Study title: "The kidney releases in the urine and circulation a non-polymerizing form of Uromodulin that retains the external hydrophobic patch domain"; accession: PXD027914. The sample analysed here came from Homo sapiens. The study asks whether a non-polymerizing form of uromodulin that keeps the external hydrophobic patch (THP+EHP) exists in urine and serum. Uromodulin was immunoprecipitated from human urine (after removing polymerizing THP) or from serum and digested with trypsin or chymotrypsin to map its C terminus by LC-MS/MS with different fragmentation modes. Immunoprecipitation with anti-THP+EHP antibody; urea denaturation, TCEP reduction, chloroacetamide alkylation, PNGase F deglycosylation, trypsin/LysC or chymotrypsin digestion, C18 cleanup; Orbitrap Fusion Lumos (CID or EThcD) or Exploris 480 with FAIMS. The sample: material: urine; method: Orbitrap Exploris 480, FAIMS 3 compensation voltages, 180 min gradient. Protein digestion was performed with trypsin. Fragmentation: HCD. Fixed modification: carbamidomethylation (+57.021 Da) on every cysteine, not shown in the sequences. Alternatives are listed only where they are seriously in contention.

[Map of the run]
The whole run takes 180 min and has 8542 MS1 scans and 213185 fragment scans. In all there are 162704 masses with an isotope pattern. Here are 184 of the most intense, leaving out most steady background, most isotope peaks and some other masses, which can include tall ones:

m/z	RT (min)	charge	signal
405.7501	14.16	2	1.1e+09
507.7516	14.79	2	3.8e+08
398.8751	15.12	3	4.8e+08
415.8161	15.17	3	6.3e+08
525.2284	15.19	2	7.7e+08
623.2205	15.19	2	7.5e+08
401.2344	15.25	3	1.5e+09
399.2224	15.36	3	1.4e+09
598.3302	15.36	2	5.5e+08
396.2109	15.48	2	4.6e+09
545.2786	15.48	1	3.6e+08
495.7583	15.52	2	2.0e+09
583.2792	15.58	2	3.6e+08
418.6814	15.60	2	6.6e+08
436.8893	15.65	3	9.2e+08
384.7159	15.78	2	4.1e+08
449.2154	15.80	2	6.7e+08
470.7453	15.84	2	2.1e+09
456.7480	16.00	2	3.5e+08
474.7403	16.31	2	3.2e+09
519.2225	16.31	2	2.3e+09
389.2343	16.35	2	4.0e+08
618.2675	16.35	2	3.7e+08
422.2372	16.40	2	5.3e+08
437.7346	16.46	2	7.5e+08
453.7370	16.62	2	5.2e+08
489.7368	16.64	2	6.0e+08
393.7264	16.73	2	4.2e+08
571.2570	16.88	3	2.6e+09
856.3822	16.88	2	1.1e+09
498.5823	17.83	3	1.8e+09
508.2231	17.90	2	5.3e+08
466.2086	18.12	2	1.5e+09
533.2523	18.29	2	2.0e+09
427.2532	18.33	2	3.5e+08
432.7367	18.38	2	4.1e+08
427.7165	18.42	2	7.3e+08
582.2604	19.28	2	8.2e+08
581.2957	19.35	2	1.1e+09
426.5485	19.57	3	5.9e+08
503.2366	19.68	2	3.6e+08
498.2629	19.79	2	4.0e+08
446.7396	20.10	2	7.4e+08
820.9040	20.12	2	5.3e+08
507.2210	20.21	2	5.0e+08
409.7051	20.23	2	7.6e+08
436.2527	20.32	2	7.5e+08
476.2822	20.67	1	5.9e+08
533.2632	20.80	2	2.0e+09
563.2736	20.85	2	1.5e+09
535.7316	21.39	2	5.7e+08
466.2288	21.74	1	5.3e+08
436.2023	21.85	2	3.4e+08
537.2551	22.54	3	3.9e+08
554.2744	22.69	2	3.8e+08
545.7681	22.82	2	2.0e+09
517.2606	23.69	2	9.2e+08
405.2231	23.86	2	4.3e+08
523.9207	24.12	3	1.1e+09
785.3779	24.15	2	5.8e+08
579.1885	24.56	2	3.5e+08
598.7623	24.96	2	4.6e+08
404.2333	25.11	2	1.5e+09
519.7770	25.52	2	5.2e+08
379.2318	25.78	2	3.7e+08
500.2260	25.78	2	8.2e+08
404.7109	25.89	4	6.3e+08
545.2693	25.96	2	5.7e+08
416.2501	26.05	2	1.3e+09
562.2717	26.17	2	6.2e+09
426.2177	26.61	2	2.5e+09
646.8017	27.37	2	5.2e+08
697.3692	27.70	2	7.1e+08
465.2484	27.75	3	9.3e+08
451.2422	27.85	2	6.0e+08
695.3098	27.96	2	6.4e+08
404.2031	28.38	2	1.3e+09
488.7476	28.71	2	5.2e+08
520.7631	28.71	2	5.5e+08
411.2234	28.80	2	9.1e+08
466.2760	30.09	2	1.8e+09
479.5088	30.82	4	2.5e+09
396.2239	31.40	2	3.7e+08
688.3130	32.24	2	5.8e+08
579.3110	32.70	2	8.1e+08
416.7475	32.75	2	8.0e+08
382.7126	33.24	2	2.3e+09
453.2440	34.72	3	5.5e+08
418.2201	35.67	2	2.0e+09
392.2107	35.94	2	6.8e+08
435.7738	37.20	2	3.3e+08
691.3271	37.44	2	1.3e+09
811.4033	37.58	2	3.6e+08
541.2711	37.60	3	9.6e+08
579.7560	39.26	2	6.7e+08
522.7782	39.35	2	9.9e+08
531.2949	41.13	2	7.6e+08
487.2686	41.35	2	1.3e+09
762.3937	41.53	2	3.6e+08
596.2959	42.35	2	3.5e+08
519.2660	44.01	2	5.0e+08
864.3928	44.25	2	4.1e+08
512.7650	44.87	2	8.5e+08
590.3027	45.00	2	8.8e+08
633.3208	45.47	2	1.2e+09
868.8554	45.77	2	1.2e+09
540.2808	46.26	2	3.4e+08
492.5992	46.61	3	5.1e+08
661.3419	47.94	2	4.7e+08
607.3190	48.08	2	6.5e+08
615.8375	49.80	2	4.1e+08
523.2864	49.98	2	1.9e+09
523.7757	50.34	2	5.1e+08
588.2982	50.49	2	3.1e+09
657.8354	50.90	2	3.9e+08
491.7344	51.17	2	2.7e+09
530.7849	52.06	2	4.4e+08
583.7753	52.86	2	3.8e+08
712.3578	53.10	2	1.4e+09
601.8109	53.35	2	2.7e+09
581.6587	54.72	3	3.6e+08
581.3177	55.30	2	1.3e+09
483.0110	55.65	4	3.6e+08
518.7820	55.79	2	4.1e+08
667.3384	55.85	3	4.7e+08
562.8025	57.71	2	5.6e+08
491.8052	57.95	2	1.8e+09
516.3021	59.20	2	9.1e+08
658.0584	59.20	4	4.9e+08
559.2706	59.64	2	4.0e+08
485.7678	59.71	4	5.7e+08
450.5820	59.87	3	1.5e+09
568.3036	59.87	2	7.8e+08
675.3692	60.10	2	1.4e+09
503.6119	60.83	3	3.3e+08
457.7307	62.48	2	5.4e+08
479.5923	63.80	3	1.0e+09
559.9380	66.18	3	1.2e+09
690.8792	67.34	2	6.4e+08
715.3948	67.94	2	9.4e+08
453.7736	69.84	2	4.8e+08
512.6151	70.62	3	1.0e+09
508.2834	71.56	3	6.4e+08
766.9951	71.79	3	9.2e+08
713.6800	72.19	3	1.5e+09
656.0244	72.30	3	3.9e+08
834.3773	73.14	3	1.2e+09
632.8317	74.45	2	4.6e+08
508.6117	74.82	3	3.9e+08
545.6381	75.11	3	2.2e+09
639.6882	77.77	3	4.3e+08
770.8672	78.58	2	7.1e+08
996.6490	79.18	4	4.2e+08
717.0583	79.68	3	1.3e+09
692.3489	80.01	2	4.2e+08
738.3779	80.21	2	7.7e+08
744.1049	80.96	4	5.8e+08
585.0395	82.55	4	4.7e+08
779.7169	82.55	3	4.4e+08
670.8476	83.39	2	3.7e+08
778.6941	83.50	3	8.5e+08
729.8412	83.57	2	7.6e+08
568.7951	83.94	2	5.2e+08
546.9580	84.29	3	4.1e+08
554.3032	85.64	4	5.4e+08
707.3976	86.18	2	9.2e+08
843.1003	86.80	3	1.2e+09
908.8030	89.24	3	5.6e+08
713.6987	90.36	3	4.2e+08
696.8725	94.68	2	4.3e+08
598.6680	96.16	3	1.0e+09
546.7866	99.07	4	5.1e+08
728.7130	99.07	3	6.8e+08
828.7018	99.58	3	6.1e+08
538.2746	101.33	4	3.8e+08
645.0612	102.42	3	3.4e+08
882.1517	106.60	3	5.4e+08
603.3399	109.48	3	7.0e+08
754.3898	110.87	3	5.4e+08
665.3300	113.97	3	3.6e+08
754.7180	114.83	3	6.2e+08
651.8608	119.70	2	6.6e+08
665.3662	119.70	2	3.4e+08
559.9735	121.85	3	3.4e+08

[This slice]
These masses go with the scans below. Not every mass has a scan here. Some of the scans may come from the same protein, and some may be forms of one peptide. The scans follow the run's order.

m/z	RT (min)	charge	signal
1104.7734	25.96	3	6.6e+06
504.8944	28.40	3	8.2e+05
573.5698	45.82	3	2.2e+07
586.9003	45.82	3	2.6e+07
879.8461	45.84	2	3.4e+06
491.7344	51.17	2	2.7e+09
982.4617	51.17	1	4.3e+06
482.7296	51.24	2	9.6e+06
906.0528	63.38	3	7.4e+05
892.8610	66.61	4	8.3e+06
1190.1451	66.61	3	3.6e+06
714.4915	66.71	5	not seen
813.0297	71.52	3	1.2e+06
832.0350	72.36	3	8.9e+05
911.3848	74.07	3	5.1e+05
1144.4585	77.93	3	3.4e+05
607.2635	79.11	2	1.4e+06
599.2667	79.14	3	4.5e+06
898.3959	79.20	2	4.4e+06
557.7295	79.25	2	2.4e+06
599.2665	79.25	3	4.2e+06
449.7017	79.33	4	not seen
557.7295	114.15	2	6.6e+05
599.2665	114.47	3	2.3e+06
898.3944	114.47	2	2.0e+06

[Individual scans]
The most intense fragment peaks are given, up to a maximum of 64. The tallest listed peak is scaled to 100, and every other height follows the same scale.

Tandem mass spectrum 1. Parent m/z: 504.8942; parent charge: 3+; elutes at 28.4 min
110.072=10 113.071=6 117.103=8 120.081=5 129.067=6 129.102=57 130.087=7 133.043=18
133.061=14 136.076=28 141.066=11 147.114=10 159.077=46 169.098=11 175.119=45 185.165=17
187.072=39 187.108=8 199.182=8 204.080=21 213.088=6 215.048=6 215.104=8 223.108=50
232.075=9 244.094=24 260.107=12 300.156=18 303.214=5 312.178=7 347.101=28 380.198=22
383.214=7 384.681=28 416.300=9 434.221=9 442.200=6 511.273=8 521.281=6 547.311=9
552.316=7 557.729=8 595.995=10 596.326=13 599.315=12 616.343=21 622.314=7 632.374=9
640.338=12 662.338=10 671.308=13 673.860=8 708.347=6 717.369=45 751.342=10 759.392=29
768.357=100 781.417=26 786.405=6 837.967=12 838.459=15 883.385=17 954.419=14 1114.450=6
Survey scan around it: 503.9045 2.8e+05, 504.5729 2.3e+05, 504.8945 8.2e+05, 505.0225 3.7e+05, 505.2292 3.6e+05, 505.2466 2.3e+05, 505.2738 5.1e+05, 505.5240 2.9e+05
Fragment ions: 110.072 (imm H) | 133.043 (imm C(cam)) | 159.077 (a2) | 175.119 (y1) | 187.072 (b2) | 300.156 (b3) | 312.178 (y2) | 347.101 (CAD internal) | 383.214 (y3) | 384.681 (y6^2) | 442.200 (y7^2) | 511.273 (y4) | 557.729 (y9^2) | 671.308 (y5) | 768.357 (y6) | 883.385 (y7) | 954.419 (y8) | 1114.450 (y9)
Possible peptides:
#1 DALVCADPCQAHR (prob. 99%)
From: Uromodulin (UMOD, P07911)

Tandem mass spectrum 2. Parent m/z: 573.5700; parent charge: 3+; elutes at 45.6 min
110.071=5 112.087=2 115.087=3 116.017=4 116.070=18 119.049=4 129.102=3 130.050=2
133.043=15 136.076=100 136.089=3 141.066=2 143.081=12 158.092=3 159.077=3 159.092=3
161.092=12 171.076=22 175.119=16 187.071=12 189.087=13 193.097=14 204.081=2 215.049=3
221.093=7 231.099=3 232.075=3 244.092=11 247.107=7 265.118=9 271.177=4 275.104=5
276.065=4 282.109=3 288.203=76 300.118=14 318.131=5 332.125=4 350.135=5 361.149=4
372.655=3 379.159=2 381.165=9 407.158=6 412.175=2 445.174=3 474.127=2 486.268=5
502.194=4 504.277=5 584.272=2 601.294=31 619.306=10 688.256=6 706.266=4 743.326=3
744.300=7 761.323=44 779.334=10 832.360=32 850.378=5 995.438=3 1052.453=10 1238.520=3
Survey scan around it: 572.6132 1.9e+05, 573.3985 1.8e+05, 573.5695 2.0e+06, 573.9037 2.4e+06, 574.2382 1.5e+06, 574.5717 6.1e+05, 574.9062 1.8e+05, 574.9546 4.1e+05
Fragment ions: no assignments
Possible peptides: unassigned

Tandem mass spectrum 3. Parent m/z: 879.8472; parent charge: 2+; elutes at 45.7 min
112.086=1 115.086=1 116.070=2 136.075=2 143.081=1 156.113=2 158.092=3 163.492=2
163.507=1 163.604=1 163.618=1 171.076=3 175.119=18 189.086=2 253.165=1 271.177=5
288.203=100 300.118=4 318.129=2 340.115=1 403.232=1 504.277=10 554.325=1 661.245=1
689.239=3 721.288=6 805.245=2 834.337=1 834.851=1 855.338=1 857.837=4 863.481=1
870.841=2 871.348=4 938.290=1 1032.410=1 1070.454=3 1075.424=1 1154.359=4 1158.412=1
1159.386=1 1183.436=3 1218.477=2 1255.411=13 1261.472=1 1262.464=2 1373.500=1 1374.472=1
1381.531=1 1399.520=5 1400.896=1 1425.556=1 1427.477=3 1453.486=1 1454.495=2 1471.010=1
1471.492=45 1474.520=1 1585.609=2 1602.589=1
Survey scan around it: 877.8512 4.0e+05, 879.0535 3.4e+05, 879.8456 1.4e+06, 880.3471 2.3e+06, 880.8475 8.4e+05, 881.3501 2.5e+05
Fragment ions: 112.086 (imm R-NH3) | 136.075 (imm Y) | 158.092 (y1-NH3) | 171.076 (b2-H2O) | 175.119 (y1) | 189.086 (b2) | 271.177 (y2-NH3) | 288.203 (y2) | 300.118 (b3-H2O) | 318.129 (b3) | 403.232 (y3) | 504.277 (y4) | 661.245 (a6) | 689.239 (b6) | 721.288 (y12^2) | 870.841 (precursor-H2O^2) | 871.348 (precursor-H2O^2+i) | 1070.454 (y9) | 1255.411 (b11) | 1261.472 (y11-NH3) | 1453.486 (b13-H2O) | 1454.495 (b13-H2O+i) | 1471.492 (b13)
Possible peptides:
#1 STEYGEGYACDTDLR plus a sodium ion in place of a proton (+21.982 Da), site not determined (prob. 90%)
From: Uromodulin (UMOD, P07911)

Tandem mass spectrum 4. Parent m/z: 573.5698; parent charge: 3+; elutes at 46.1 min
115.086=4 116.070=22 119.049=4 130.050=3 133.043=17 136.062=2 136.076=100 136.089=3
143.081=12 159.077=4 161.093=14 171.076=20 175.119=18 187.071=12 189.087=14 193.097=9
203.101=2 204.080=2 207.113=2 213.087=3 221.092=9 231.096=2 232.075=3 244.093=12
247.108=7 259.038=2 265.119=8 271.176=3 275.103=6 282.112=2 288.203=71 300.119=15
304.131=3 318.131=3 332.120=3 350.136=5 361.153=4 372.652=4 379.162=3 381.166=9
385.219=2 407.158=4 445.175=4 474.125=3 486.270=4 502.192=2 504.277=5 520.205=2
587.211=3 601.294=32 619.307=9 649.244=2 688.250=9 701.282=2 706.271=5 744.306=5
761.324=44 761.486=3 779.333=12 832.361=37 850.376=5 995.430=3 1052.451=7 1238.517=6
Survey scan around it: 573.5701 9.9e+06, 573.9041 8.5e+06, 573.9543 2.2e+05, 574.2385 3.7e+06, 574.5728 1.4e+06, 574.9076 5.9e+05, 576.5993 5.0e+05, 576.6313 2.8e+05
Fragment ions: no assignments
Possible peptides: no reliable match

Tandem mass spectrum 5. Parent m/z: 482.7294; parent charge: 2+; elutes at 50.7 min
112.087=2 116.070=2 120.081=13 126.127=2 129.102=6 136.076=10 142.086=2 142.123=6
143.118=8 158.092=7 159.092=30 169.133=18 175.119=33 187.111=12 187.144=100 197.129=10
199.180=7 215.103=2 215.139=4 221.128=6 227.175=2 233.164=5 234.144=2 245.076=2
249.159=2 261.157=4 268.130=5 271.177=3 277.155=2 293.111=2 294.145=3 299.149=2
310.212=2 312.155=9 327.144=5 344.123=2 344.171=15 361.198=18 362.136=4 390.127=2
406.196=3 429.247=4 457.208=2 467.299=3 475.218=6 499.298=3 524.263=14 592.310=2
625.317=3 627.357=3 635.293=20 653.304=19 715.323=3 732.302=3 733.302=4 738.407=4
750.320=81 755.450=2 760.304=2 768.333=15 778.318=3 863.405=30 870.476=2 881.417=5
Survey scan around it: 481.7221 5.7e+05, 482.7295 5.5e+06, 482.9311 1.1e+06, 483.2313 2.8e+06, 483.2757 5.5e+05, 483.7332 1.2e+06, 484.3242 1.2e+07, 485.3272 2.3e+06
Fragment ions: 112.087 (imm R-NH3) | 136.076 (imm Y) | 158.092 (y1-NH3) | 159.092 (imm W) | 175.119 (y1) | 187.144 (a2) | 197.129 (b2-H2O) | 215.139 (b2) | 293.111 (EY internal) | 294.145 (b3-H2O) | 312.155 (b3) | 344.171 (y2-NH3) | 361.198 (y2) | 390.127 (D[Dehydrated]EY internal) | 524.263 (y3) | 635.293 (y4-H2O) | 653.304 (y4) | 750.320 (y5) | 863.405 (y6)
Possible peptides:
#1 TLD[Dehydrated]EYWR (prob. 90%)
From: Uromodulin (UMOD, P07911)

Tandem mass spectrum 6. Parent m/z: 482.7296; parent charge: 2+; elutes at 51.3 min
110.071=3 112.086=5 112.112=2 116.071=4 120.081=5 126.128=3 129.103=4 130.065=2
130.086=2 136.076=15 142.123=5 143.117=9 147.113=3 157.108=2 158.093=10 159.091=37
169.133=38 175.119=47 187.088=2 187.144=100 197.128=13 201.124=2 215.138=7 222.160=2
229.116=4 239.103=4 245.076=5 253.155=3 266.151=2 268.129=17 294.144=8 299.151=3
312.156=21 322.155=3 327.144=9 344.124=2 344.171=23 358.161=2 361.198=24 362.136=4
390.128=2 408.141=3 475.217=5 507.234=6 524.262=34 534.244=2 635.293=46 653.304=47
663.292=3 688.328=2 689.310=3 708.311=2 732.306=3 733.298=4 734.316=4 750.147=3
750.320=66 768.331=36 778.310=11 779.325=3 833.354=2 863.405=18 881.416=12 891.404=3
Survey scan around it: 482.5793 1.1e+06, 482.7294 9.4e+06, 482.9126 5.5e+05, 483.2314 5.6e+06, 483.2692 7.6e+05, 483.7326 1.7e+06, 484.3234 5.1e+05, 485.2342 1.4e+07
The same precursor as scan 5. Shared peaks include scan 5's b2, b3, y1, y2, y3, y4, y5 and y6.
Fragment ions: 112.086 (imm R-NH3) | 136.076 (imm Y) | 157.108 (y1-H2O) | 158.093 (y1-NH3) | 159.091 (imm W) | 175.119 (y1) | 187.144 (a2) | 197.128 (b2-H2O) | 215.138 (b2) | 294.144 (b3-H2O) | 312.156 (b3) | 344.171 (y2-NH3) | 361.198 (y2) | 390.128 (D[Dehydrated]EY internal) | 507.234 (y3-NH3) | 524.262 (y3) | 635.293 (y4-H2O) | 653.304 (y4) | 732.306 (y5-H2O) | 733.298 (y5-NH3) | 750.320 (y5) | 863.405 (y6)
Possible peptides:
#1 TLD[Dehydrated]EYWR (prob. 85%)
#2 something else (prob. 15%)
From: Uromodulin (UMOD, P07911)

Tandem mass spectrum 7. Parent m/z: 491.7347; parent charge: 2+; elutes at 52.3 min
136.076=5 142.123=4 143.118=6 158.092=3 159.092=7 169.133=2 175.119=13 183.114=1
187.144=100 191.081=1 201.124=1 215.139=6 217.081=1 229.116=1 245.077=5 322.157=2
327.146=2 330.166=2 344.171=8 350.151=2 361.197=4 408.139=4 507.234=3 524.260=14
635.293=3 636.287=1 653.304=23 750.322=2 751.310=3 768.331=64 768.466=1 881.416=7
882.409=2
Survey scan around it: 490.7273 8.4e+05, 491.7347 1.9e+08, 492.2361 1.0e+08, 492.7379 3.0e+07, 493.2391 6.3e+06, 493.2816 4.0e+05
Against scan 6, the neutral mass is about 18.01 Da heavier. Shared peaks include that scan's b2, y1, y2, y3 and y4. Moved by the same mass: scan 6's b3 to 330.166, y5 to 768.331, y6 to 881.416.
Fragment ions: 136.076 (imm Y) | 158.092 (y1-NH3) | 159.092 (imm W) | 175.119 (y1) | 187.144 (a2) | 201.124 (LD-CO internal) | 215.139 (b2) | 217.081 (DE-CO internal) | 229.116 (LD internal) | 245.077 (DE internal) | 322.157 (YW-CO internal) | 330.166 (b3) | 344.171 (y2-NH3) | 350.151 (YW internal) | 361.197 (y2) | 408.139 (DEY internal) | 507.234 (y3-NH3) | 524.260 (y3) | 635.293 (y4-H2O) | 653.304 (y4) | 750.322 (y5-H2O) | 751.310 (y5-NH3) | 768.331 (y5) | 881.416 (y6)
Possible peptides:
#1 TLDEYWR (prob. 99%)
From: Uromodulin (UMOD, P07911)

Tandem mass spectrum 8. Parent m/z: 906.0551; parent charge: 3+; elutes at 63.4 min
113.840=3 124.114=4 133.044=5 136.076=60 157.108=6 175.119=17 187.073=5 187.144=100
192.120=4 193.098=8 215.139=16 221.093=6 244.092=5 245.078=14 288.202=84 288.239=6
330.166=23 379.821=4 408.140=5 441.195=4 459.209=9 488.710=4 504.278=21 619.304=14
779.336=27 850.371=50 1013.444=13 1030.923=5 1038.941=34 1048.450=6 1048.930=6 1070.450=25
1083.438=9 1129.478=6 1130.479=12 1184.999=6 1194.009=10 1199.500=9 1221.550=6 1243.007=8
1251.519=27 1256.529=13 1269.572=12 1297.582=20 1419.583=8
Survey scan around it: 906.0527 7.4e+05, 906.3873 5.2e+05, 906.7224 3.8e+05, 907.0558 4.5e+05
Compared with scan 7, this peptide measures about 1733.69 Da heavier. The peaks in common include that scan's b2, b3 and y1.
Fragment ions: 133.044 (imm C(cam)) | 136.076 (imm Y) | 157.108 (y1-H2O) | 175.119 (y1) | 187.073 (GE internal) | 187.144 (a2) | 193.098 (YG-CO internal) | 215.139 (b2) | 221.093 (YG internal) | 244.092 (GEG internal) | 245.078 (DE internal) | 288.202 (y2) | 330.166 (b3) | 408.140 (DEY internal) | 441.195 (b4-H2O) | 459.209 (b4) | 504.278 (y4) | 619.304 (y5) | 779.336 (y6) | 850.371 (y7) | 1013.444 (y8) | 1038.941 (y17-H2O^2) | 1070.450 (y9) | 1129.478 (y18^2) | 1184.999 (y19-H2O^2) | 1194.009 (y19^2) | 1199.500 (y10) | 1243.007 (y20-NH3^2) | 1251.519 (y20^2) | 1256.529 (y11) | 1269.572 (a10) | 1297.582 (b10) | 1419.583 (y12)
Possible peptides:
#1 TLDEYW[Oxidation]RSTEYGEGYACDTDLR (prob. 70%)
#2 something else (prob. 30%)
From: Uromodulin (UMOD, P07911), if the peptide is right

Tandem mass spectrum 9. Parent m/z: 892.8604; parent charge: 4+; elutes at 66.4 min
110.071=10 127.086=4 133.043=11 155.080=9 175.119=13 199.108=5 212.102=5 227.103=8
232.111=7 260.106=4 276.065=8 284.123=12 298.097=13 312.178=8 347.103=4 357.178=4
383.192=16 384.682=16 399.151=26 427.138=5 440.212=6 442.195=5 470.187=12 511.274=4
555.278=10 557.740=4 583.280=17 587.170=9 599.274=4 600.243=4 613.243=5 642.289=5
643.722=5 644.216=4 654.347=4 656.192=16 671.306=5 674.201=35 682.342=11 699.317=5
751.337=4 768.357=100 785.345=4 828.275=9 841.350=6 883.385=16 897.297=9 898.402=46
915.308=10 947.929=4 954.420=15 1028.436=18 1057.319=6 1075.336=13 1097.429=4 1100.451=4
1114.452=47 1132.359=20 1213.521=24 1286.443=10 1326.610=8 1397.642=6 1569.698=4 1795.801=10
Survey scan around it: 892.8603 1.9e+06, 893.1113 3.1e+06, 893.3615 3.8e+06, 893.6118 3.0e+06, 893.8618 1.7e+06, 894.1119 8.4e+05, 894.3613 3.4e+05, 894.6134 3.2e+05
Compared with scan 1, the neutral mass is about 2055.75 Da heavier. The peaks in common include scan 1's y4, y5, y6, y6^2, y7, y7^2, y8 and y9.
Fragment ions: 110.071 (imm H) | 127.086 (PG-CO internal) | 133.043 (imm C(cam)) | 155.080 (PG internal) | 175.119 (y1) | 199.108 (PE-CO internal) | 212.102 (GPG internal) | 227.103 (PE internal) | 232.111 (CV-CO internal) | 260.106 (CV internal) | 276.065 (DC internal) | 284.123 (PEG internal) | 298.097 (b2) | 312.178 (y2) | 347.103 (CAD internal) | 357.178 (GDAL internal) | 383.192 (PGLD internal) | 384.682 (y6^2) | 399.151 (PEGD internal) | 427.138 (b3) | 442.195 (y7^2) | 470.187 (PEGDA internal) | 511.274 (y4) | 587.170 (b4) | 599.274 (y16^3) | 642.289 (PGLDCV internal) | 643.722 (b12^2) | 656.192 (b5-H2O) | 671.306 (y5) | 674.201 (b5) | 699.317 (y12^2) | 751.337 (y6-NH3) | 768.357 (y6) | 785.345 (y14^2) | 828.275 (b7) | 841.350 (y15-NH3^2) | 883.385 (y7) | 897.297 (b8-H2O) | 898.402 (y16^2) | 915.308 (b8) | 947.929 (y17^2) | 954.420 (y8) | 1057.319 (b9-H2O) | 1075.336 (b9) | 1097.429 (y9-NH3) | 1114.452 (y9) | 1132.359 (b10) | 1213.521 (y10) | 1286.443 (b12) | 1326.610 (y11) | 1397.642 (y12) | 1569.698 (y14) | 1795.801 (y16)
Possible peptides:
#1 HCECSPGSCGPGLDCVPEGDALVCADPCQAHR (prob. 99%)
From: Uromodulin (UMOD, P07911)

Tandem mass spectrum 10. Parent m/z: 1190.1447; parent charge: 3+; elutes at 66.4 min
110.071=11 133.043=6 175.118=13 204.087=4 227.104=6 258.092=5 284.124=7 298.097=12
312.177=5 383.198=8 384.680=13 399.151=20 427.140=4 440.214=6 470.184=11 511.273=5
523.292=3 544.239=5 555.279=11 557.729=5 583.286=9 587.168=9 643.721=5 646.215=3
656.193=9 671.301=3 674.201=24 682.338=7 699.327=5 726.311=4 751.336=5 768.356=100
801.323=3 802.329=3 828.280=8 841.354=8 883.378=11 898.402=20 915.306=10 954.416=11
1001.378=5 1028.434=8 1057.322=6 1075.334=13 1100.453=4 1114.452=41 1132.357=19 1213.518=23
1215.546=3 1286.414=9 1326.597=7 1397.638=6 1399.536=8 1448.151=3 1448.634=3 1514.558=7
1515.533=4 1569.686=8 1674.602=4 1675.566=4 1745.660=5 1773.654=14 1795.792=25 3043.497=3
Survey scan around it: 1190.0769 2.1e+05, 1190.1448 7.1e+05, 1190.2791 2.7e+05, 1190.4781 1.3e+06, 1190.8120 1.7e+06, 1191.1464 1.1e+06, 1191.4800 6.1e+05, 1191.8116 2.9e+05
The same neutral mass as scan 9, in a different charge state and at about the same time. The peaks in common include scan 9's y9, y10, y11, y12, y12^2, y14, y16 and y16^2.
Fragment ions: 110.071 (imm H) | 133.043 (imm C(cam)) | 175.118 (y1) | 227.104 (PE internal) | 258.092 (PC internal) | 284.124 (PEG internal) | 298.097 (b2) | 312.177 (y2) | 384.680 (y6^2) | 399.151 (a3) | 427.140 (b3) | 470.184 (PEGDA internal) | 511.273 (y4) | 557.729 (y9^2) | 587.168 (b4) | 643.721 (b12^2) | 656.193 (b5-H2O) | 671.301 (y5) | 674.201 (b5) | 699.327 (y12^2) | 751.336 (y6-NH3) | 768.356 (y6) | 828.280 (b7) | 841.354 (y15-NH3^2) | 883.378 (y7) | 898.402 (y16^2) | 915.306 (b8) | 954.416 (y8) | 1057.322 (b9-H2O) | 1075.334 (b9) | 1114.452 (y9) | 1132.357 (b10) | 1213.518 (y10) | 1286.414 (b12) | 1326.597 (y11) | 1397.638 (y12) | 1399.536 (b13) | 1514.558 (b14) | 1569.686 (y14) | 1674.602 (b15) | 1773.654 (b16) | 1795.792 (y16)
Possible peptides:
#1 HCECSPGSCGPGLDCVPEGDALVCADPCQAHR (prob. 99%)
From: Uromodulin (UMOD, P07911)

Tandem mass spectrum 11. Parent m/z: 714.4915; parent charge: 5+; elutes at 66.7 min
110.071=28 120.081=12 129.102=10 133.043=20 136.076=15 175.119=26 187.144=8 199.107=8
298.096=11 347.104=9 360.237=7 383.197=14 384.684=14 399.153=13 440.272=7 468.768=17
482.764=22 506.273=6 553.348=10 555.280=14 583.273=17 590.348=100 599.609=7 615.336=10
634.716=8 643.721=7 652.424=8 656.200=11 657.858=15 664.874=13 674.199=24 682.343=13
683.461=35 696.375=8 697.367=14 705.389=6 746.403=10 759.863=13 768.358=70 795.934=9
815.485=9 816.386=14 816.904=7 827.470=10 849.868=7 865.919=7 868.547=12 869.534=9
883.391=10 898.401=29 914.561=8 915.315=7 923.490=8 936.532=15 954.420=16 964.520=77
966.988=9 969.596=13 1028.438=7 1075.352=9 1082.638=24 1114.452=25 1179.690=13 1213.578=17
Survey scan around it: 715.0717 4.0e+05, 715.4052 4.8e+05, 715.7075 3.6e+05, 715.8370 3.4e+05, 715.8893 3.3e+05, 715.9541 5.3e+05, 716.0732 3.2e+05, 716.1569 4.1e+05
The same neutral mass as scan 9, at another charge and at about the same time. Recurring here: scan 9's b12^2, y1, y6, y6^2, y7, y8, y9 and y16^2.
Fragment ions: 110.071 (imm H) | 133.043 (imm C(cam)) | 175.119 (y1) | 298.096 (b2) | 347.104 (CAD internal) | 384.684 (y6^2) | 399.153 (PEGD internal) | 583.273 (PEGDAL internal) | 634.716 (b12-H2O^2) | 643.721 (b12^2) | 656.200 (b5-H2O) | 674.199 (b5) | 768.358 (y6) | 849.868 (y15^2) | 883.391 (y7) | 898.401 (y16^2) | 915.315 (b8) | 954.420 (y8) | 1075.352 (b9) | 1114.452 (y9)
Possible peptides:
#1 HCECSPGSCGPGLDCVPEGDALVCADPCQAHR (prob. 90%)
From: Uromodulin (UMOD, P07911)

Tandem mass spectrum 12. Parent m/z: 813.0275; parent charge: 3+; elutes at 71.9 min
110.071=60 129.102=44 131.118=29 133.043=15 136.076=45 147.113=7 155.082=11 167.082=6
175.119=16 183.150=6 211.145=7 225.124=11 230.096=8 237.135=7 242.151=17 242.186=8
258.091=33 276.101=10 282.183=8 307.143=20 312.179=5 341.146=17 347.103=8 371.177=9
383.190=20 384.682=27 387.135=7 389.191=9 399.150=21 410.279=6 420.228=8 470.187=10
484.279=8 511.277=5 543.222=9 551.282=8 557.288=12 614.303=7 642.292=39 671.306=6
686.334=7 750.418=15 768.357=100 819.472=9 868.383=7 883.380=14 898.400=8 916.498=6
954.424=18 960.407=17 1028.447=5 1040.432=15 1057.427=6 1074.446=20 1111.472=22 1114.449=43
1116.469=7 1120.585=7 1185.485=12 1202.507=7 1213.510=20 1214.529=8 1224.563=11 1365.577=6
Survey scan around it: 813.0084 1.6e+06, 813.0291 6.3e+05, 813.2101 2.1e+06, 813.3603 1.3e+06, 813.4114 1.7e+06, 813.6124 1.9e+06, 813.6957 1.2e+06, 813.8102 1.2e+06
Compared with scan 1, this peptide measures about 924.40 Da heavier. Shared peaks include that scan's y2, y4, y5, y6, y6^2, y7, y8 and y9. Shifted by that mass: scan 1's b2 to 1111.472 (b11 here), b3 to 1224.563 (b12 here).
Fragment ions: 110.071 (imm H) | 133.043 (imm C(cam)) | 155.082 (b2) | 175.119 (y1) | 230.096 (PC-CO internal) | 258.091 (PC internal) | 312.179 (y2) | 347.103 (CAD internal) | 383.190 (b4) | 384.682 (y6^2) | 399.150 (PEGD internal) | 470.187 (PEGDA internal) | 511.277 (y4) | 543.222 (b5) | 642.292 (b6) | 671.306 (y5) | 768.357 (y6) | 868.383 (b8) | 883.380 (y7) | 898.400 (y16^2) | 954.424 (y8) | 1040.432 (b10) | 1111.472 (b11) | 1114.449 (y9) | 1213.510 (y10) | 1224.563 (b12)
Possible peptides:
#1 PGLDCVPEGDALVCADPCQAHR (prob. 99%)
From: Uromodulin (UMOD, P07911)

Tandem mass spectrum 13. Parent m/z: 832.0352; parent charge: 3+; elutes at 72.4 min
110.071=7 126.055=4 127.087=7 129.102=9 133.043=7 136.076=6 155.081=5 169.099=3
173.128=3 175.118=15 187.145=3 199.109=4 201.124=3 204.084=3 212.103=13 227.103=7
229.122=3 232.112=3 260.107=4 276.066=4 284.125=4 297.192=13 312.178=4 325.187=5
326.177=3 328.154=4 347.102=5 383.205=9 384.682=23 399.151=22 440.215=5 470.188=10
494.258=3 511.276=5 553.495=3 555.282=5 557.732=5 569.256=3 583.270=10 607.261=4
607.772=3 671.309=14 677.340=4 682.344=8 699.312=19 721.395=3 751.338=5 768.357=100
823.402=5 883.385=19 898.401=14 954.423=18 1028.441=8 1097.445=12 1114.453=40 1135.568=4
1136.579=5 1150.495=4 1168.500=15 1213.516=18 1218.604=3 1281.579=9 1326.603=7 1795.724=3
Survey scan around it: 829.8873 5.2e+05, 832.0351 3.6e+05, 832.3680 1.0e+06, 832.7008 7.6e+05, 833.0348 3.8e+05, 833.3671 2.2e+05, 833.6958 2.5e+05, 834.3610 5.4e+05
Against scan 12, the neutral mass is about 57.02 Da heavier. Shared peaks include scan 12's y5, y6, y6^2, y7, y8, y9, y10 and y16^2. Shifted by that mass: that scan's b2 to 212.103 (b3 here), b4 to 440.215 (b5 here), b6 to 699.312 (b7 here), b10 to 1097.445 (b11 here), b11 to 1168.500 (b12 here).
Fragment ions: 110.071 (imm H) | 127.087 (a2) | 133.043 (imm C(cam)) | 155.081 (b2) | 175.118 (y1) | 199.109 (PE-CO internal) | 212.103 (b3) | 227.103 (PE internal) | 232.112 (CV-CO internal) | 260.107 (CV internal) | 276.066 (DC internal) | 284.125 (PEG internal) | 297.192 (a4) | 312.178 (y2) | 325.187 (b4) | 347.102 (CAD internal) | 384.682 (y6^2) | 399.151 (PEGD internal) | 440.215 (b5) | 470.188 (PEGDA internal) | 511.276 (y4) | 557.732 (y9^2) | 583.270 (PEGDAL internal) | 607.261 (y10^2) | 671.309 (y5) | 699.312 (b7) | 751.338 (y6-NH3) | 768.357 (y6) | 883.385 (y7) | 898.401 (y16^2) | 954.423 (y8) | 1097.445 (b11) | 1114.453 (y9) | 1150.495 (b12-H2O) | 1168.500 (b12) | 1213.516 (y10) | 1281.579 (b13) | 1326.603 (y11)
Possible peptides:
#1 GPGLDCVPEGDALVCADPCQAHR (prob. 99%)
From: Uromodulin (UMOD, P07911)

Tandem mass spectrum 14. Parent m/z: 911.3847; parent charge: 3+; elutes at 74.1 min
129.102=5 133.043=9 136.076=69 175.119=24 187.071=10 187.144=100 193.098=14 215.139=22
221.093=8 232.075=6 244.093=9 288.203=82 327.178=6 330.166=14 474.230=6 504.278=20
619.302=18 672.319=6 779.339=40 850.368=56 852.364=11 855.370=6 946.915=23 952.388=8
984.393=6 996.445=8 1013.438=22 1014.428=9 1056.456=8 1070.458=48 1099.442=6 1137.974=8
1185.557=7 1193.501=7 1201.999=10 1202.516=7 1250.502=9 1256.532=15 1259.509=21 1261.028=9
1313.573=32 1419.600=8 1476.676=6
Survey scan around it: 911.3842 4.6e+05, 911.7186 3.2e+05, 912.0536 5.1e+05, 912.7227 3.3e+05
Compared with scan 7, this peptide measures about 1749.68 Da heavier. Recurring here: scan 7's b2, b3 and y1.
Fragment ions: 133.043 (imm C(cam)) | 136.076 (imm Y) | 175.119 (y1) | 187.071 (GE internal) | 187.144 (a2) | 193.098 (YG-CO internal) | 215.139 (b2) | 221.093 (YG internal) | 232.075 (AC internal) | 244.093 (GEG internal) | 288.203 (y2) | 330.166 (b3) | 474.230 (RSTE internal) | 504.278 (y4) | 619.302 (y5) | 779.339 (y6) | 850.368 (y7) | 946.915 (y16^2) | 996.445 (b7) | 1013.438 (y8) | 1070.458 (y9) | 1201.999 (y19^2) | 1250.502 (y20-H2O^2) | 1256.532 (y11) | 1259.509 (y20^2) | 1313.573 (b10) | 1419.600 (y12)
Possible peptides:
#1 TLDEYW[Dioxidation]RSTEYGEGYACDTDLR (prob. 85%)
#2 something else (prob. 15%)
From: Uromodulin (UMOD, P07911)

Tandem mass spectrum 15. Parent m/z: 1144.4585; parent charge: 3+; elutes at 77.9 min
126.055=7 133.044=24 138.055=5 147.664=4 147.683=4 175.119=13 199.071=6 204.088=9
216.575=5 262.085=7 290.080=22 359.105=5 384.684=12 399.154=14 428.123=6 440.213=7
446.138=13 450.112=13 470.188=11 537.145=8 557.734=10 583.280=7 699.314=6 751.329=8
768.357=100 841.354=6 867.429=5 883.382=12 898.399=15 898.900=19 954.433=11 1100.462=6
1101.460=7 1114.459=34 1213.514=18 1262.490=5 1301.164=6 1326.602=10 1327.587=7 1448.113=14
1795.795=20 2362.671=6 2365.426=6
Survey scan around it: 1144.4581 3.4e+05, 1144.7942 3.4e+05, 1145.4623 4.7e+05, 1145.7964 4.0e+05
Relative to scan 10, the neutral mass is about 137.06 Da lighter. The peaks in common include scan 10's y8, y9, y9^2, y10, y11, y12^2, y16 and y16^2. Moved by the same mass: scan 10's b3 to 290.080 (b2 here), b4 to 450.112 (b3 here), b5 to 537.145 (b4 here).
Fragment ions: 133.044 (a1) | 175.119 (y1) | 262.085 (a2) | 290.080 (b2) | 384.684 (y6^2) | 399.154 (PEGD internal) | 450.112 (b3) | 470.188 (PEGDA internal) | 537.145 (b4) | 557.734 (y9^2) | 699.314 (y12^2) | 751.329 (y6-NH3) | 768.357 (y6) | 841.354 (y15-NH3^2) | 883.382 (y7) | 898.399 (y16^2) | 898.900 (y16^2+i) | 954.433 (y8) | 1114.459 (y9) | 1213.514 (y10) | 1326.602 (y11) | 1327.587 (y24^2) | 1448.113 (y27^2) | 1795.795 (y16)
Possible peptides:
#1 CECSPGSCGPGLDCVPEGDALVCADPCQAHR (prob. 90%)
From: Uromodulin (UMOD, P07911)

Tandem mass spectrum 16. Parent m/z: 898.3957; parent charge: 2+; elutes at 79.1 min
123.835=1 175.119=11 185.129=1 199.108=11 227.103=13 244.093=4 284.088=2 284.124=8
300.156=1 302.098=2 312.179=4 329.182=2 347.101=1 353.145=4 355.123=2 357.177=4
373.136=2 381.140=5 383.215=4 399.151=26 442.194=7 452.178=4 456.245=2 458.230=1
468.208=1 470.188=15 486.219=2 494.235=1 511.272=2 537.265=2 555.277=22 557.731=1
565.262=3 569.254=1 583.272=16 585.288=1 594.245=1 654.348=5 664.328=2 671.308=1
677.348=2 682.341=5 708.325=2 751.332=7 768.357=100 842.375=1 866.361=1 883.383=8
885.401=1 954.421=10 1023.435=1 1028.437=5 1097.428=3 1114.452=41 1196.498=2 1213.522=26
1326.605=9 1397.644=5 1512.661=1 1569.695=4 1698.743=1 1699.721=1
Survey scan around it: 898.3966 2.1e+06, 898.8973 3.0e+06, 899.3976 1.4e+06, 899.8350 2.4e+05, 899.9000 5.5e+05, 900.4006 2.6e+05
Against scan 1, the neutral mass is about 283.12 Da heavier. Recurring here: scan 1's y3, y4, y5, y6, y7, y8, y9 and y9^2. Shifted by that mass: that scan's b2 to 470.188 (b5 here), b3 to 583.272 (b6 here).
Fragment ions: 175.119 (y1) | 185.129 (AL internal) | 199.108 (a2) | 227.103 (b2) | 244.093 (GDA internal) | 284.088 (EGD-H2O internal) | 284.124 (b3) | 300.156 (DAL internal) | 302.098 (EGD internal) | 312.179 (y2) | 347.101 (CAD internal) | 357.177 (GDAL internal) | 373.136 (EGDA internal) | 381.140 (b4-H2O) | 383.215 (y3) | 399.151 (b4) | 442.194 (a5) | 452.178 (b5-H2O) | 470.188 (b5) | 511.272 (y4) | 555.277 (a6) | 557.731 (y9^2) | 565.262 (b6-H2O) | 583.272 (b6) | 594.245 (PCQAH internal) | 654.348 (a7) | 664.328 (b7-H2O) | 671.308 (y5) | 682.341 (b7) | 751.332 (y6-NH3) | 768.357 (y6) | 842.375 (b8) | 866.361 (y7-NH3) | 883.383 (y7) | 954.421 (y8) | 1028.437 (b10) | 1097.428 (y9-NH3) | 1114.452 (y9) | 1196.498 (y10-NH3) | 1213.522 (y10) | 1326.605 (y11) | 1397.644 (y12) | 1512.661 (y13) | 1569.695 (y14) | 1698.743 (y15)
Possible peptides:
#1 PEGDALVCADPCQAHR (prob. 99%)
From: Uromodulin (UMOD, P07911)

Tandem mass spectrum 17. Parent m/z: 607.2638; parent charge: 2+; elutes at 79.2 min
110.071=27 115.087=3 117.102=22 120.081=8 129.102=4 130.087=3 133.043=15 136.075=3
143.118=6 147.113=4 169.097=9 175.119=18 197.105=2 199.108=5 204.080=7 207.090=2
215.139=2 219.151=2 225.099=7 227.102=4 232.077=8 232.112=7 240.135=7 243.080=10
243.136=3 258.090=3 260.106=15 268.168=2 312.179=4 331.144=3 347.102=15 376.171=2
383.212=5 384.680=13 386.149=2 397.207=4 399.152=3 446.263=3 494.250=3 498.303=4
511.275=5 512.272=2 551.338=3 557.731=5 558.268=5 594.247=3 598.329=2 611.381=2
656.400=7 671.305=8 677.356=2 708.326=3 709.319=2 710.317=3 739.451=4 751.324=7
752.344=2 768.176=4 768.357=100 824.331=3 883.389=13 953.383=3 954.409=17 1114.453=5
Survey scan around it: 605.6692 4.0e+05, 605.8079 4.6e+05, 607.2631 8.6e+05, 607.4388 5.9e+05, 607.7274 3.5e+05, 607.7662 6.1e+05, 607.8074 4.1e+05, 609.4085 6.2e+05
Compared with scan 1, this peptide measures about 299.15 Da lighter. The peaks in common include scan 1's y3, y4, y5, y6, y6^2, y7, y9 and y9^2.
Fragment ions: 110.071 (imm H) | 133.043 (imm C(cam)) | 175.119 (y1) | 204.080 (CA-CO internal) | 232.077 (CA internal) | 232.112 (a2) | 258.090 (PC internal) | 260.106 (b2) | 312.179 (y2) | 331.144 (b3) | 347.102 (CAD internal) | 376.171 (y6-NH3^2) | 383.212 (y3) | 384.680 (y6^2) | 386.149 (PCQ internal) | 494.250 (y4-NH3) | 511.275 (y4) | 557.731 (y9^2) | 594.247 (PCQAH internal) | 671.305 (y5) | 751.324 (y6-NH3) | 768.357 (y6) | 883.389 (y7) | 1114.453 (y9)
Possible peptides:
#1 VCADPCQAHR (prob. 99%)
From: Uromodulin (UMOD, P07911)

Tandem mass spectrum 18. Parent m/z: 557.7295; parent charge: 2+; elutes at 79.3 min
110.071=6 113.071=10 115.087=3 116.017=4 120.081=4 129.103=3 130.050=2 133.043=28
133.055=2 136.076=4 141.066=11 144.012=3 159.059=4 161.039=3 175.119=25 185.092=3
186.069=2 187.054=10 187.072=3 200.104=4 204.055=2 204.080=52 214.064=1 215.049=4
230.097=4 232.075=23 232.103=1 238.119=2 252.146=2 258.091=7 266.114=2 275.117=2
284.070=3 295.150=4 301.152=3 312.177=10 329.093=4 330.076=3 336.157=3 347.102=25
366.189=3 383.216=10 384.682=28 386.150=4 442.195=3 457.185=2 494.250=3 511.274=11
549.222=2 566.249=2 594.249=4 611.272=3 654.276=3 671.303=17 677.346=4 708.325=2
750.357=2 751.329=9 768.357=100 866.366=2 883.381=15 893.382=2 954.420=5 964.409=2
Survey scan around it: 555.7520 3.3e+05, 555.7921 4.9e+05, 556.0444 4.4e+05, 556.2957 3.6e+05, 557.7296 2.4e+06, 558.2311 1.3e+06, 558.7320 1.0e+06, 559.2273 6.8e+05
Against scan 17, the neutral mass is about 99.07 Da lighter. Shared peaks include scan 17's y1, y2, y3, y4, y5, y6, y6^2 and y7. Shifted by that mass: scan 17's b3 to 232.075 (b2 here).
Fragment ions: 110.071 (imm H) | 133.043 (a1) | 175.119 (y1) | 187.072 (AD internal) | 200.104 (QA internal) | 204.080 (a2) | 214.064 (b2-H2O) | 230.097 (PC-CO internal) | 232.075 (b2) | 258.091 (PC internal) | 295.150 (y2-NH3) | 312.177 (y2) | 329.093 (b3-H2O) | 336.157 (y5^2) | 347.102 (b3) | 366.189 (y3-NH3) | 383.216 (y3) | 384.682 (y6^2) | 386.150 (PCQ internal) | 442.195 (y7^2) | 457.185 (PCQA internal) | 494.250 (y4-NH3) | 511.274 (y4) | 594.249 (PCQAH internal) | 654.276 (y5-NH3) | 671.303 (y5) | 751.329 (y6-NH3) | 768.357 (y6) | 883.381 (y7) | 954.420 (y8)
Possible peptides:
#1 CADPCQAHR (prob. 99%)
From: Uromodulin (UMOD, P07911)

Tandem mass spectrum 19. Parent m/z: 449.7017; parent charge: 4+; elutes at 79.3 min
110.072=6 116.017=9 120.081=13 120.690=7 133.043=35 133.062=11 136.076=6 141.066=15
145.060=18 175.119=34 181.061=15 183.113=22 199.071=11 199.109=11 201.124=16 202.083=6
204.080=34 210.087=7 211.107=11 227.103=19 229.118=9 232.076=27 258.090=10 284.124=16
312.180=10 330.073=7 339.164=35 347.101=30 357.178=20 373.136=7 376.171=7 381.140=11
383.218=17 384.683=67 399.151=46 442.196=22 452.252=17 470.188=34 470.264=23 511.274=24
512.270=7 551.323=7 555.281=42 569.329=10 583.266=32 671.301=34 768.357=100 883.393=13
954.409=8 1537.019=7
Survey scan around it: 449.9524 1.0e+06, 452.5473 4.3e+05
Same neutral mass as scan 16, at another charge and at about the same time. The peaks in common include that scan's b5, y1, y2, y3, y4, y5, y6 and y7.
Fragment ions: 110.072 (imm H) | 133.043 (imm C(cam)) | 175.119 (y1) | 199.109 (a2) | 204.080 (CA-CO internal) | 227.103 (b2) | 232.076 (CA internal) | 258.090 (PC internal) | 284.124 (b3) | 312.180 (y2) | 347.101 (CAD internal) | 357.178 (GDAL internal) | 373.136 (EGDA internal) | 376.171 (y6-NH3^2) | 381.140 (b4-H2O) | 383.218 (y3) | 384.683 (y6^2) | 399.151 (b4) | 442.196 (y7^2) | 470.188 (b5) | 511.274 (y4) | 671.301 (y5) | 768.357 (y6) | 883.393 (y7)
Possible peptides:
#1 PEGDALVCADPCQAHR (prob. 99%)
From: Uromodulin (UMOD, P07911)

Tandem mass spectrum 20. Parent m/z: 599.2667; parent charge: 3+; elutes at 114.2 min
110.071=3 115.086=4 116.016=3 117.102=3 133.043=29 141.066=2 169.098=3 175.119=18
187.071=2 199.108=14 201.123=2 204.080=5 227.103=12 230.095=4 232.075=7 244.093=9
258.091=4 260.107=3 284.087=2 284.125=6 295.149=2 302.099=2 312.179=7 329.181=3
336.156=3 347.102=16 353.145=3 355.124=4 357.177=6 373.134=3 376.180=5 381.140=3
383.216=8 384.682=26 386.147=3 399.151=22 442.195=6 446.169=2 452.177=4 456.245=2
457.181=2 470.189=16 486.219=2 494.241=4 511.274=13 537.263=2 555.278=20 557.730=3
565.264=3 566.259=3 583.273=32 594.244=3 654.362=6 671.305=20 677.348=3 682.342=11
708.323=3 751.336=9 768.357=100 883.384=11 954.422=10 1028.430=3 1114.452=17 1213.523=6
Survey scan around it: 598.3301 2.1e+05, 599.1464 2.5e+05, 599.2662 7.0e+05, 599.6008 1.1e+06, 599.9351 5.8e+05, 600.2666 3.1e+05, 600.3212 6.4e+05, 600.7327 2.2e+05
The same neutral mass as scan 19, at another charge, but 35 min later. Shared peaks include that scan's y2, y3, y4, y5, y6, y6^2, y7 and y7^2.
Fragment ions: 110.071 (imm H) | 133.043 (imm C(cam)) | 175.119 (y1) | 187.071 (EG internal) | 199.108 (a2) | 204.080 (CA-CO internal) | 227.103 (b2) | 230.095 (PC-CO internal) | 232.075 (CA internal) | 244.093 (GDA internal) | 258.091 (PC internal) | 260.107 (VC internal) | 284.087 (EGD-H2O internal) | 284.125 (b3) | 295.149 (y2-NH3) | 302.099 (EGD internal) | 312.179 (y2) | 336.156 (y5^2) | 347.102 (CAD internal) | 357.177 (GDAL internal) | 373.134 (EGDA internal) | 381.140 (b4-H2O) | 383.216 (y3) | 384.682 (y6^2) | 386.147 (PCQ internal) | 399.151 (b4) | 442.195 (y7^2) | 446.169 (VCAD internal) | 452.177 (b5-H2O) | 470.189 (b5) | 511.274 (y4) | 555.278 (a6) | 557.730 (y9^2) | 565.264 (b6-H2O) | 583.273 (b6) | 594.244 (PCQAH internal) | 671.305 (y5) | 682.342 (b7) | 751.336 (y6-NH3) | 768.357 (y6) | 883.384 (y7) | 954.422 (y8) | 1028.430 (b10) | 1114.452 (y9) | 1213.523 (y10)
Possible peptides:
#1 PEGDALVCADPCQAHR (prob. 99%)
From: Uromodulin (UMOD, P07911)

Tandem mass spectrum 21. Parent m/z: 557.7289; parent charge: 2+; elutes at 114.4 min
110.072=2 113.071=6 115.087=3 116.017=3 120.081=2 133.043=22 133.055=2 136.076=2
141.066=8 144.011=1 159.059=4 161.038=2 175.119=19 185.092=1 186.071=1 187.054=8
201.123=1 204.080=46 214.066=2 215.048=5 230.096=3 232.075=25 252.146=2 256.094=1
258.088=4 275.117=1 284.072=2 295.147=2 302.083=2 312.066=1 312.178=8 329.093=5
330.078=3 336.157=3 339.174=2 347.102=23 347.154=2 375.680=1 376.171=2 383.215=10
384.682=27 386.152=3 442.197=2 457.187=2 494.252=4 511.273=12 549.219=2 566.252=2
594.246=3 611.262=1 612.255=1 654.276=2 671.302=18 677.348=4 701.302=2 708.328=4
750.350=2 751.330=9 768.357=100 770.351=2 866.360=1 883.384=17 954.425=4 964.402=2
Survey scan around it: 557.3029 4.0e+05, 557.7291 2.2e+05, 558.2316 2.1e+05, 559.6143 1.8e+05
Same precursor as scan 18, but 35 min later. Recurring here: that scan's y4, y5, y5^2, y6, y6^2, y7, y7^2 and y8.
Fragment ions: 110.072 (imm H) | 133.043 (a1) | 175.119 (y1) | 204.080 (a2) | 214.066 (b2-H2O) | 232.075 (b2) | 312.178 (y2) | 329.093 (b3-H2O) | 336.157 (y5^2) | 347.102 (b3) | 376.171 (y6-NH3^2) | 383.215 (y3) | 384.682 (y6^2) | 386.152 (PCQ internal) | 442.197 (y7^2) | 457.187 (PCQA internal) | 494.252 (y4-NH3) | 511.273 (y4) | 549.219 (precursor-NH3^2) | 594.246 (PCQAH internal) | 654.276 (y5-NH3) | 671.302 (y5) | 751.330 (y6-NH3) | 768.357 (y6) | 866.360 (y7-NH3) | 883.384 (y7) | 954.425 (y8)
Possible peptides:
#1 CADPCQAHR (prob. 99%)
From: Uromodulin (UMOD, P07911)

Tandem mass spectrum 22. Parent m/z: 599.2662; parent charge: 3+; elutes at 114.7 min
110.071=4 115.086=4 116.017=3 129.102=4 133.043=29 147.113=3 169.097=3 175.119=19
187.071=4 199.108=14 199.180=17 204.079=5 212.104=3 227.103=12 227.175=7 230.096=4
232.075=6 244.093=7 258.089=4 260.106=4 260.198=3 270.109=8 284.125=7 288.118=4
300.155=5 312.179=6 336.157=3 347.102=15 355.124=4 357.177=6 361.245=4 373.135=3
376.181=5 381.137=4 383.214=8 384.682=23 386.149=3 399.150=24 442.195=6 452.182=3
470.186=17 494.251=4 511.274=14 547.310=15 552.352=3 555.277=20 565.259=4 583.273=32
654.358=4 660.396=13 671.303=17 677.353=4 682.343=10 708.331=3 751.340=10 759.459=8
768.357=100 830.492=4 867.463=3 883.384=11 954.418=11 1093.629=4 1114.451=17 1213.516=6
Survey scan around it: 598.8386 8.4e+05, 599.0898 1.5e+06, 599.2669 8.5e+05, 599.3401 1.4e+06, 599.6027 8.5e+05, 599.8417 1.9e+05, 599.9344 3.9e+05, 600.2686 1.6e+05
The same neutral mass as scan 16, in a different charge state, but 36 min later. Recurring here: scan 16's y3, y4, y5, y6, y7, y8, y9 and y10.
Fragment ions: 110.071 (imm H) | 133.043 (imm C(cam)) | 175.119 (y1) | 187.071 (EG internal) | 199.108 (a2) | 204.079 (CA-CO internal) | 227.103 (b2) | 230.096 (PC-CO internal) | 232.075 (CA internal) | 244.093 (GDA internal) | 258.089 (PC internal) | 260.106 (VC internal) | 284.125 (b3) | 300.155 (DAL internal) | 312.179 (y2) | 336.157 (y5^2) | 347.102 (CAD internal) | 357.177 (GDAL internal) | 373.135 (EGDA internal) | 381.137 (b4-H2O) | 383.214 (y3) | 384.682 (y6^2) | 386.149 (PCQ internal) | 399.150 (b4) | 442.195 (y7^2) | 452.182 (b5-H2O) | 470.186 (b5) | 494.251 (y4-NH3) | 511.274 (y4) | 555.277 (a6) | 565.259 (b6-H2O) | 583.273 (b6) | 671.303 (y5) | 682.343 (b7) | 768.357 (y6) | 883.384 (y7) | 954.418 (y8) | 1114.451 (y9) | 1213.516 (y10)
Possible peptides:
#1 PEGDALVCADPCQAHR (prob. 99%)
From: Uromodulin (UMOD, P07911)

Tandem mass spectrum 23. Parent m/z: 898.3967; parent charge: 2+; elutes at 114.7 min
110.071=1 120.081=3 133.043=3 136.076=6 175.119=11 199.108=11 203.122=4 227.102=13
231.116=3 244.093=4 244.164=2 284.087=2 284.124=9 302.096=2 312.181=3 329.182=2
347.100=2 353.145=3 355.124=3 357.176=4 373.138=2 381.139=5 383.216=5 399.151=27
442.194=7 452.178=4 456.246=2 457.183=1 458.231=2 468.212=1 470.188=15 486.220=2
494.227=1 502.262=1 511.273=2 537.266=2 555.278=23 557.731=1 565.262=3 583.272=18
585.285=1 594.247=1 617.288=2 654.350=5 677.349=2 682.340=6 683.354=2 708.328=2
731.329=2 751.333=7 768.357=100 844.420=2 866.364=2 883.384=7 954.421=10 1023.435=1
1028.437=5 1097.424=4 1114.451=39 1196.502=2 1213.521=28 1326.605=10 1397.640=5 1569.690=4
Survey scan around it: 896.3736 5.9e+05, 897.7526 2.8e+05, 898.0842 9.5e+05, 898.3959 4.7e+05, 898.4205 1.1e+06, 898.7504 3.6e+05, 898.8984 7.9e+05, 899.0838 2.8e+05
The same neutral mass as scan 20, in a different charge state. Shared peaks include scan 20's y3, y4, y6, y7, y8, y9, y9^2 and y10.
Fragment ions: 110.071 (imm H) | 133.043 (imm C(cam)) | 175.119 (y1) | 199.108 (a2) | 227.102 (b2) | 244.093 (GDA internal) | 284.087 (EGD-H2O internal) | 284.124 (b3) | 302.096 (EGD internal) | 312.181 (y2) | 347.100 (CAD internal) | 357.176 (GDAL internal) | 373.138 (EGDA internal) | 381.139 (b4-H2O) | 383.216 (y3) | 399.151 (b4) | 442.194 (a5) | 452.178 (b5-H2O) | 457.183 (PCQA internal) | 470.188 (b5) | 511.273 (y4) | 555.278 (a6) | 557.731 (y9^2) | 565.262 (b6-H2O) | 583.272 (b6) | 594.247 (PCQAH internal) | 654.350 (a7) | 682.340 (b7) | 751.333 (y6-NH3) | 768.357 (y6) | 866.364 (y7-NH3) | 883.384 (y7) | 954.421 (y8) | 1028.437 (b10) | 1097.424 (y9-NH3) | 1114.451 (y9) | 1196.502 (y10-NH3) | 1213.521 (y10) | 1326.605 (y11) | 1397.640 (y12) | 1569.690 (y14)
Possible peptides:
#1 PEGDALVCADPCQAHR (prob. 99%)
From: Uromodulin (UMOD, P07911)

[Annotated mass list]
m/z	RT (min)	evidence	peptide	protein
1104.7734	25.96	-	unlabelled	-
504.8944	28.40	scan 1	DALVCADPCQAHR	UMOD
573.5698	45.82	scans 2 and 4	unlabelled	-
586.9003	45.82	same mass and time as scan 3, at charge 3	STEYGEGYACDTDLR with a sodium ion in place of a proton (+21.982 Da); the site is not settled	UMOD
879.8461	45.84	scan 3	STEYGEGYACDTDLR + a sodium ion in place of a proton (+21.982 Da) (site open)	UMOD
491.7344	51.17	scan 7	TLDEYWR	UMOD
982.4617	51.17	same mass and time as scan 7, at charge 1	TLDEYWR	UMOD
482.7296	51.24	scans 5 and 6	TLD[Dehydrated]EYWR	UMOD
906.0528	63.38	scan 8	TLDEYW[Oxidation]RSTEYGEGYACDTDLR (uncertain)	UMOD, if the peptide is right
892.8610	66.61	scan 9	HCECSPGSCGPGLDCVPEGDALVCADPCQAHR	UMOD
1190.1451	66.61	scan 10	HCECSPGSCGPGLDCVPEGDALVCADPCQAHR	UMOD
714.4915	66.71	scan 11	HCECSPGSCGPGLDCVPEGDALVCADPCQAHR	UMOD
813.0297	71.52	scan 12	PGLDCVPEGDALVCADPCQAHR	UMOD
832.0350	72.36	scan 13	GPGLDCVPEGDALVCADPCQAHR	UMOD
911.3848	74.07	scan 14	TLDEYW[Dioxidation]RSTEYGEGYACDTDLR	UMOD
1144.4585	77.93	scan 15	CECSPGSCGPGLDCVPEGDALVCADPCQAHR	UMOD
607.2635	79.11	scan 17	VCADPCQAHR	UMOD
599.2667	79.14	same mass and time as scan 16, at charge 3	PEGDALVCADPCQAHR	UMOD
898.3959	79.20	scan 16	PEGDALVCADPCQAHR	UMOD
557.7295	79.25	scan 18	CADPCQAHR	UMOD
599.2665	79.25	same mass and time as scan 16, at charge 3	PEGDALVCADPCQAHR	UMOD
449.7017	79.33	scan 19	PEGDALVCADPCQAHR	UMOD
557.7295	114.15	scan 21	CADPCQAHR	UMOD
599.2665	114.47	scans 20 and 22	PEGDALVCADPCQAHR	UMOD
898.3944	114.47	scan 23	PEGDALVCADPCQAHR	UMOD

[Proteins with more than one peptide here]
- Scans 1, 3, 5, 6, 7, 9, 10, 11, 12, 13, 14, 15, 16, 17, 18, 19, 20, 21, 22 and 23: 11 peptides of Uromodulin (UMOD, P07911). These scans cover residues 147-200 of its 640 residues. Scan 8 may belong here too.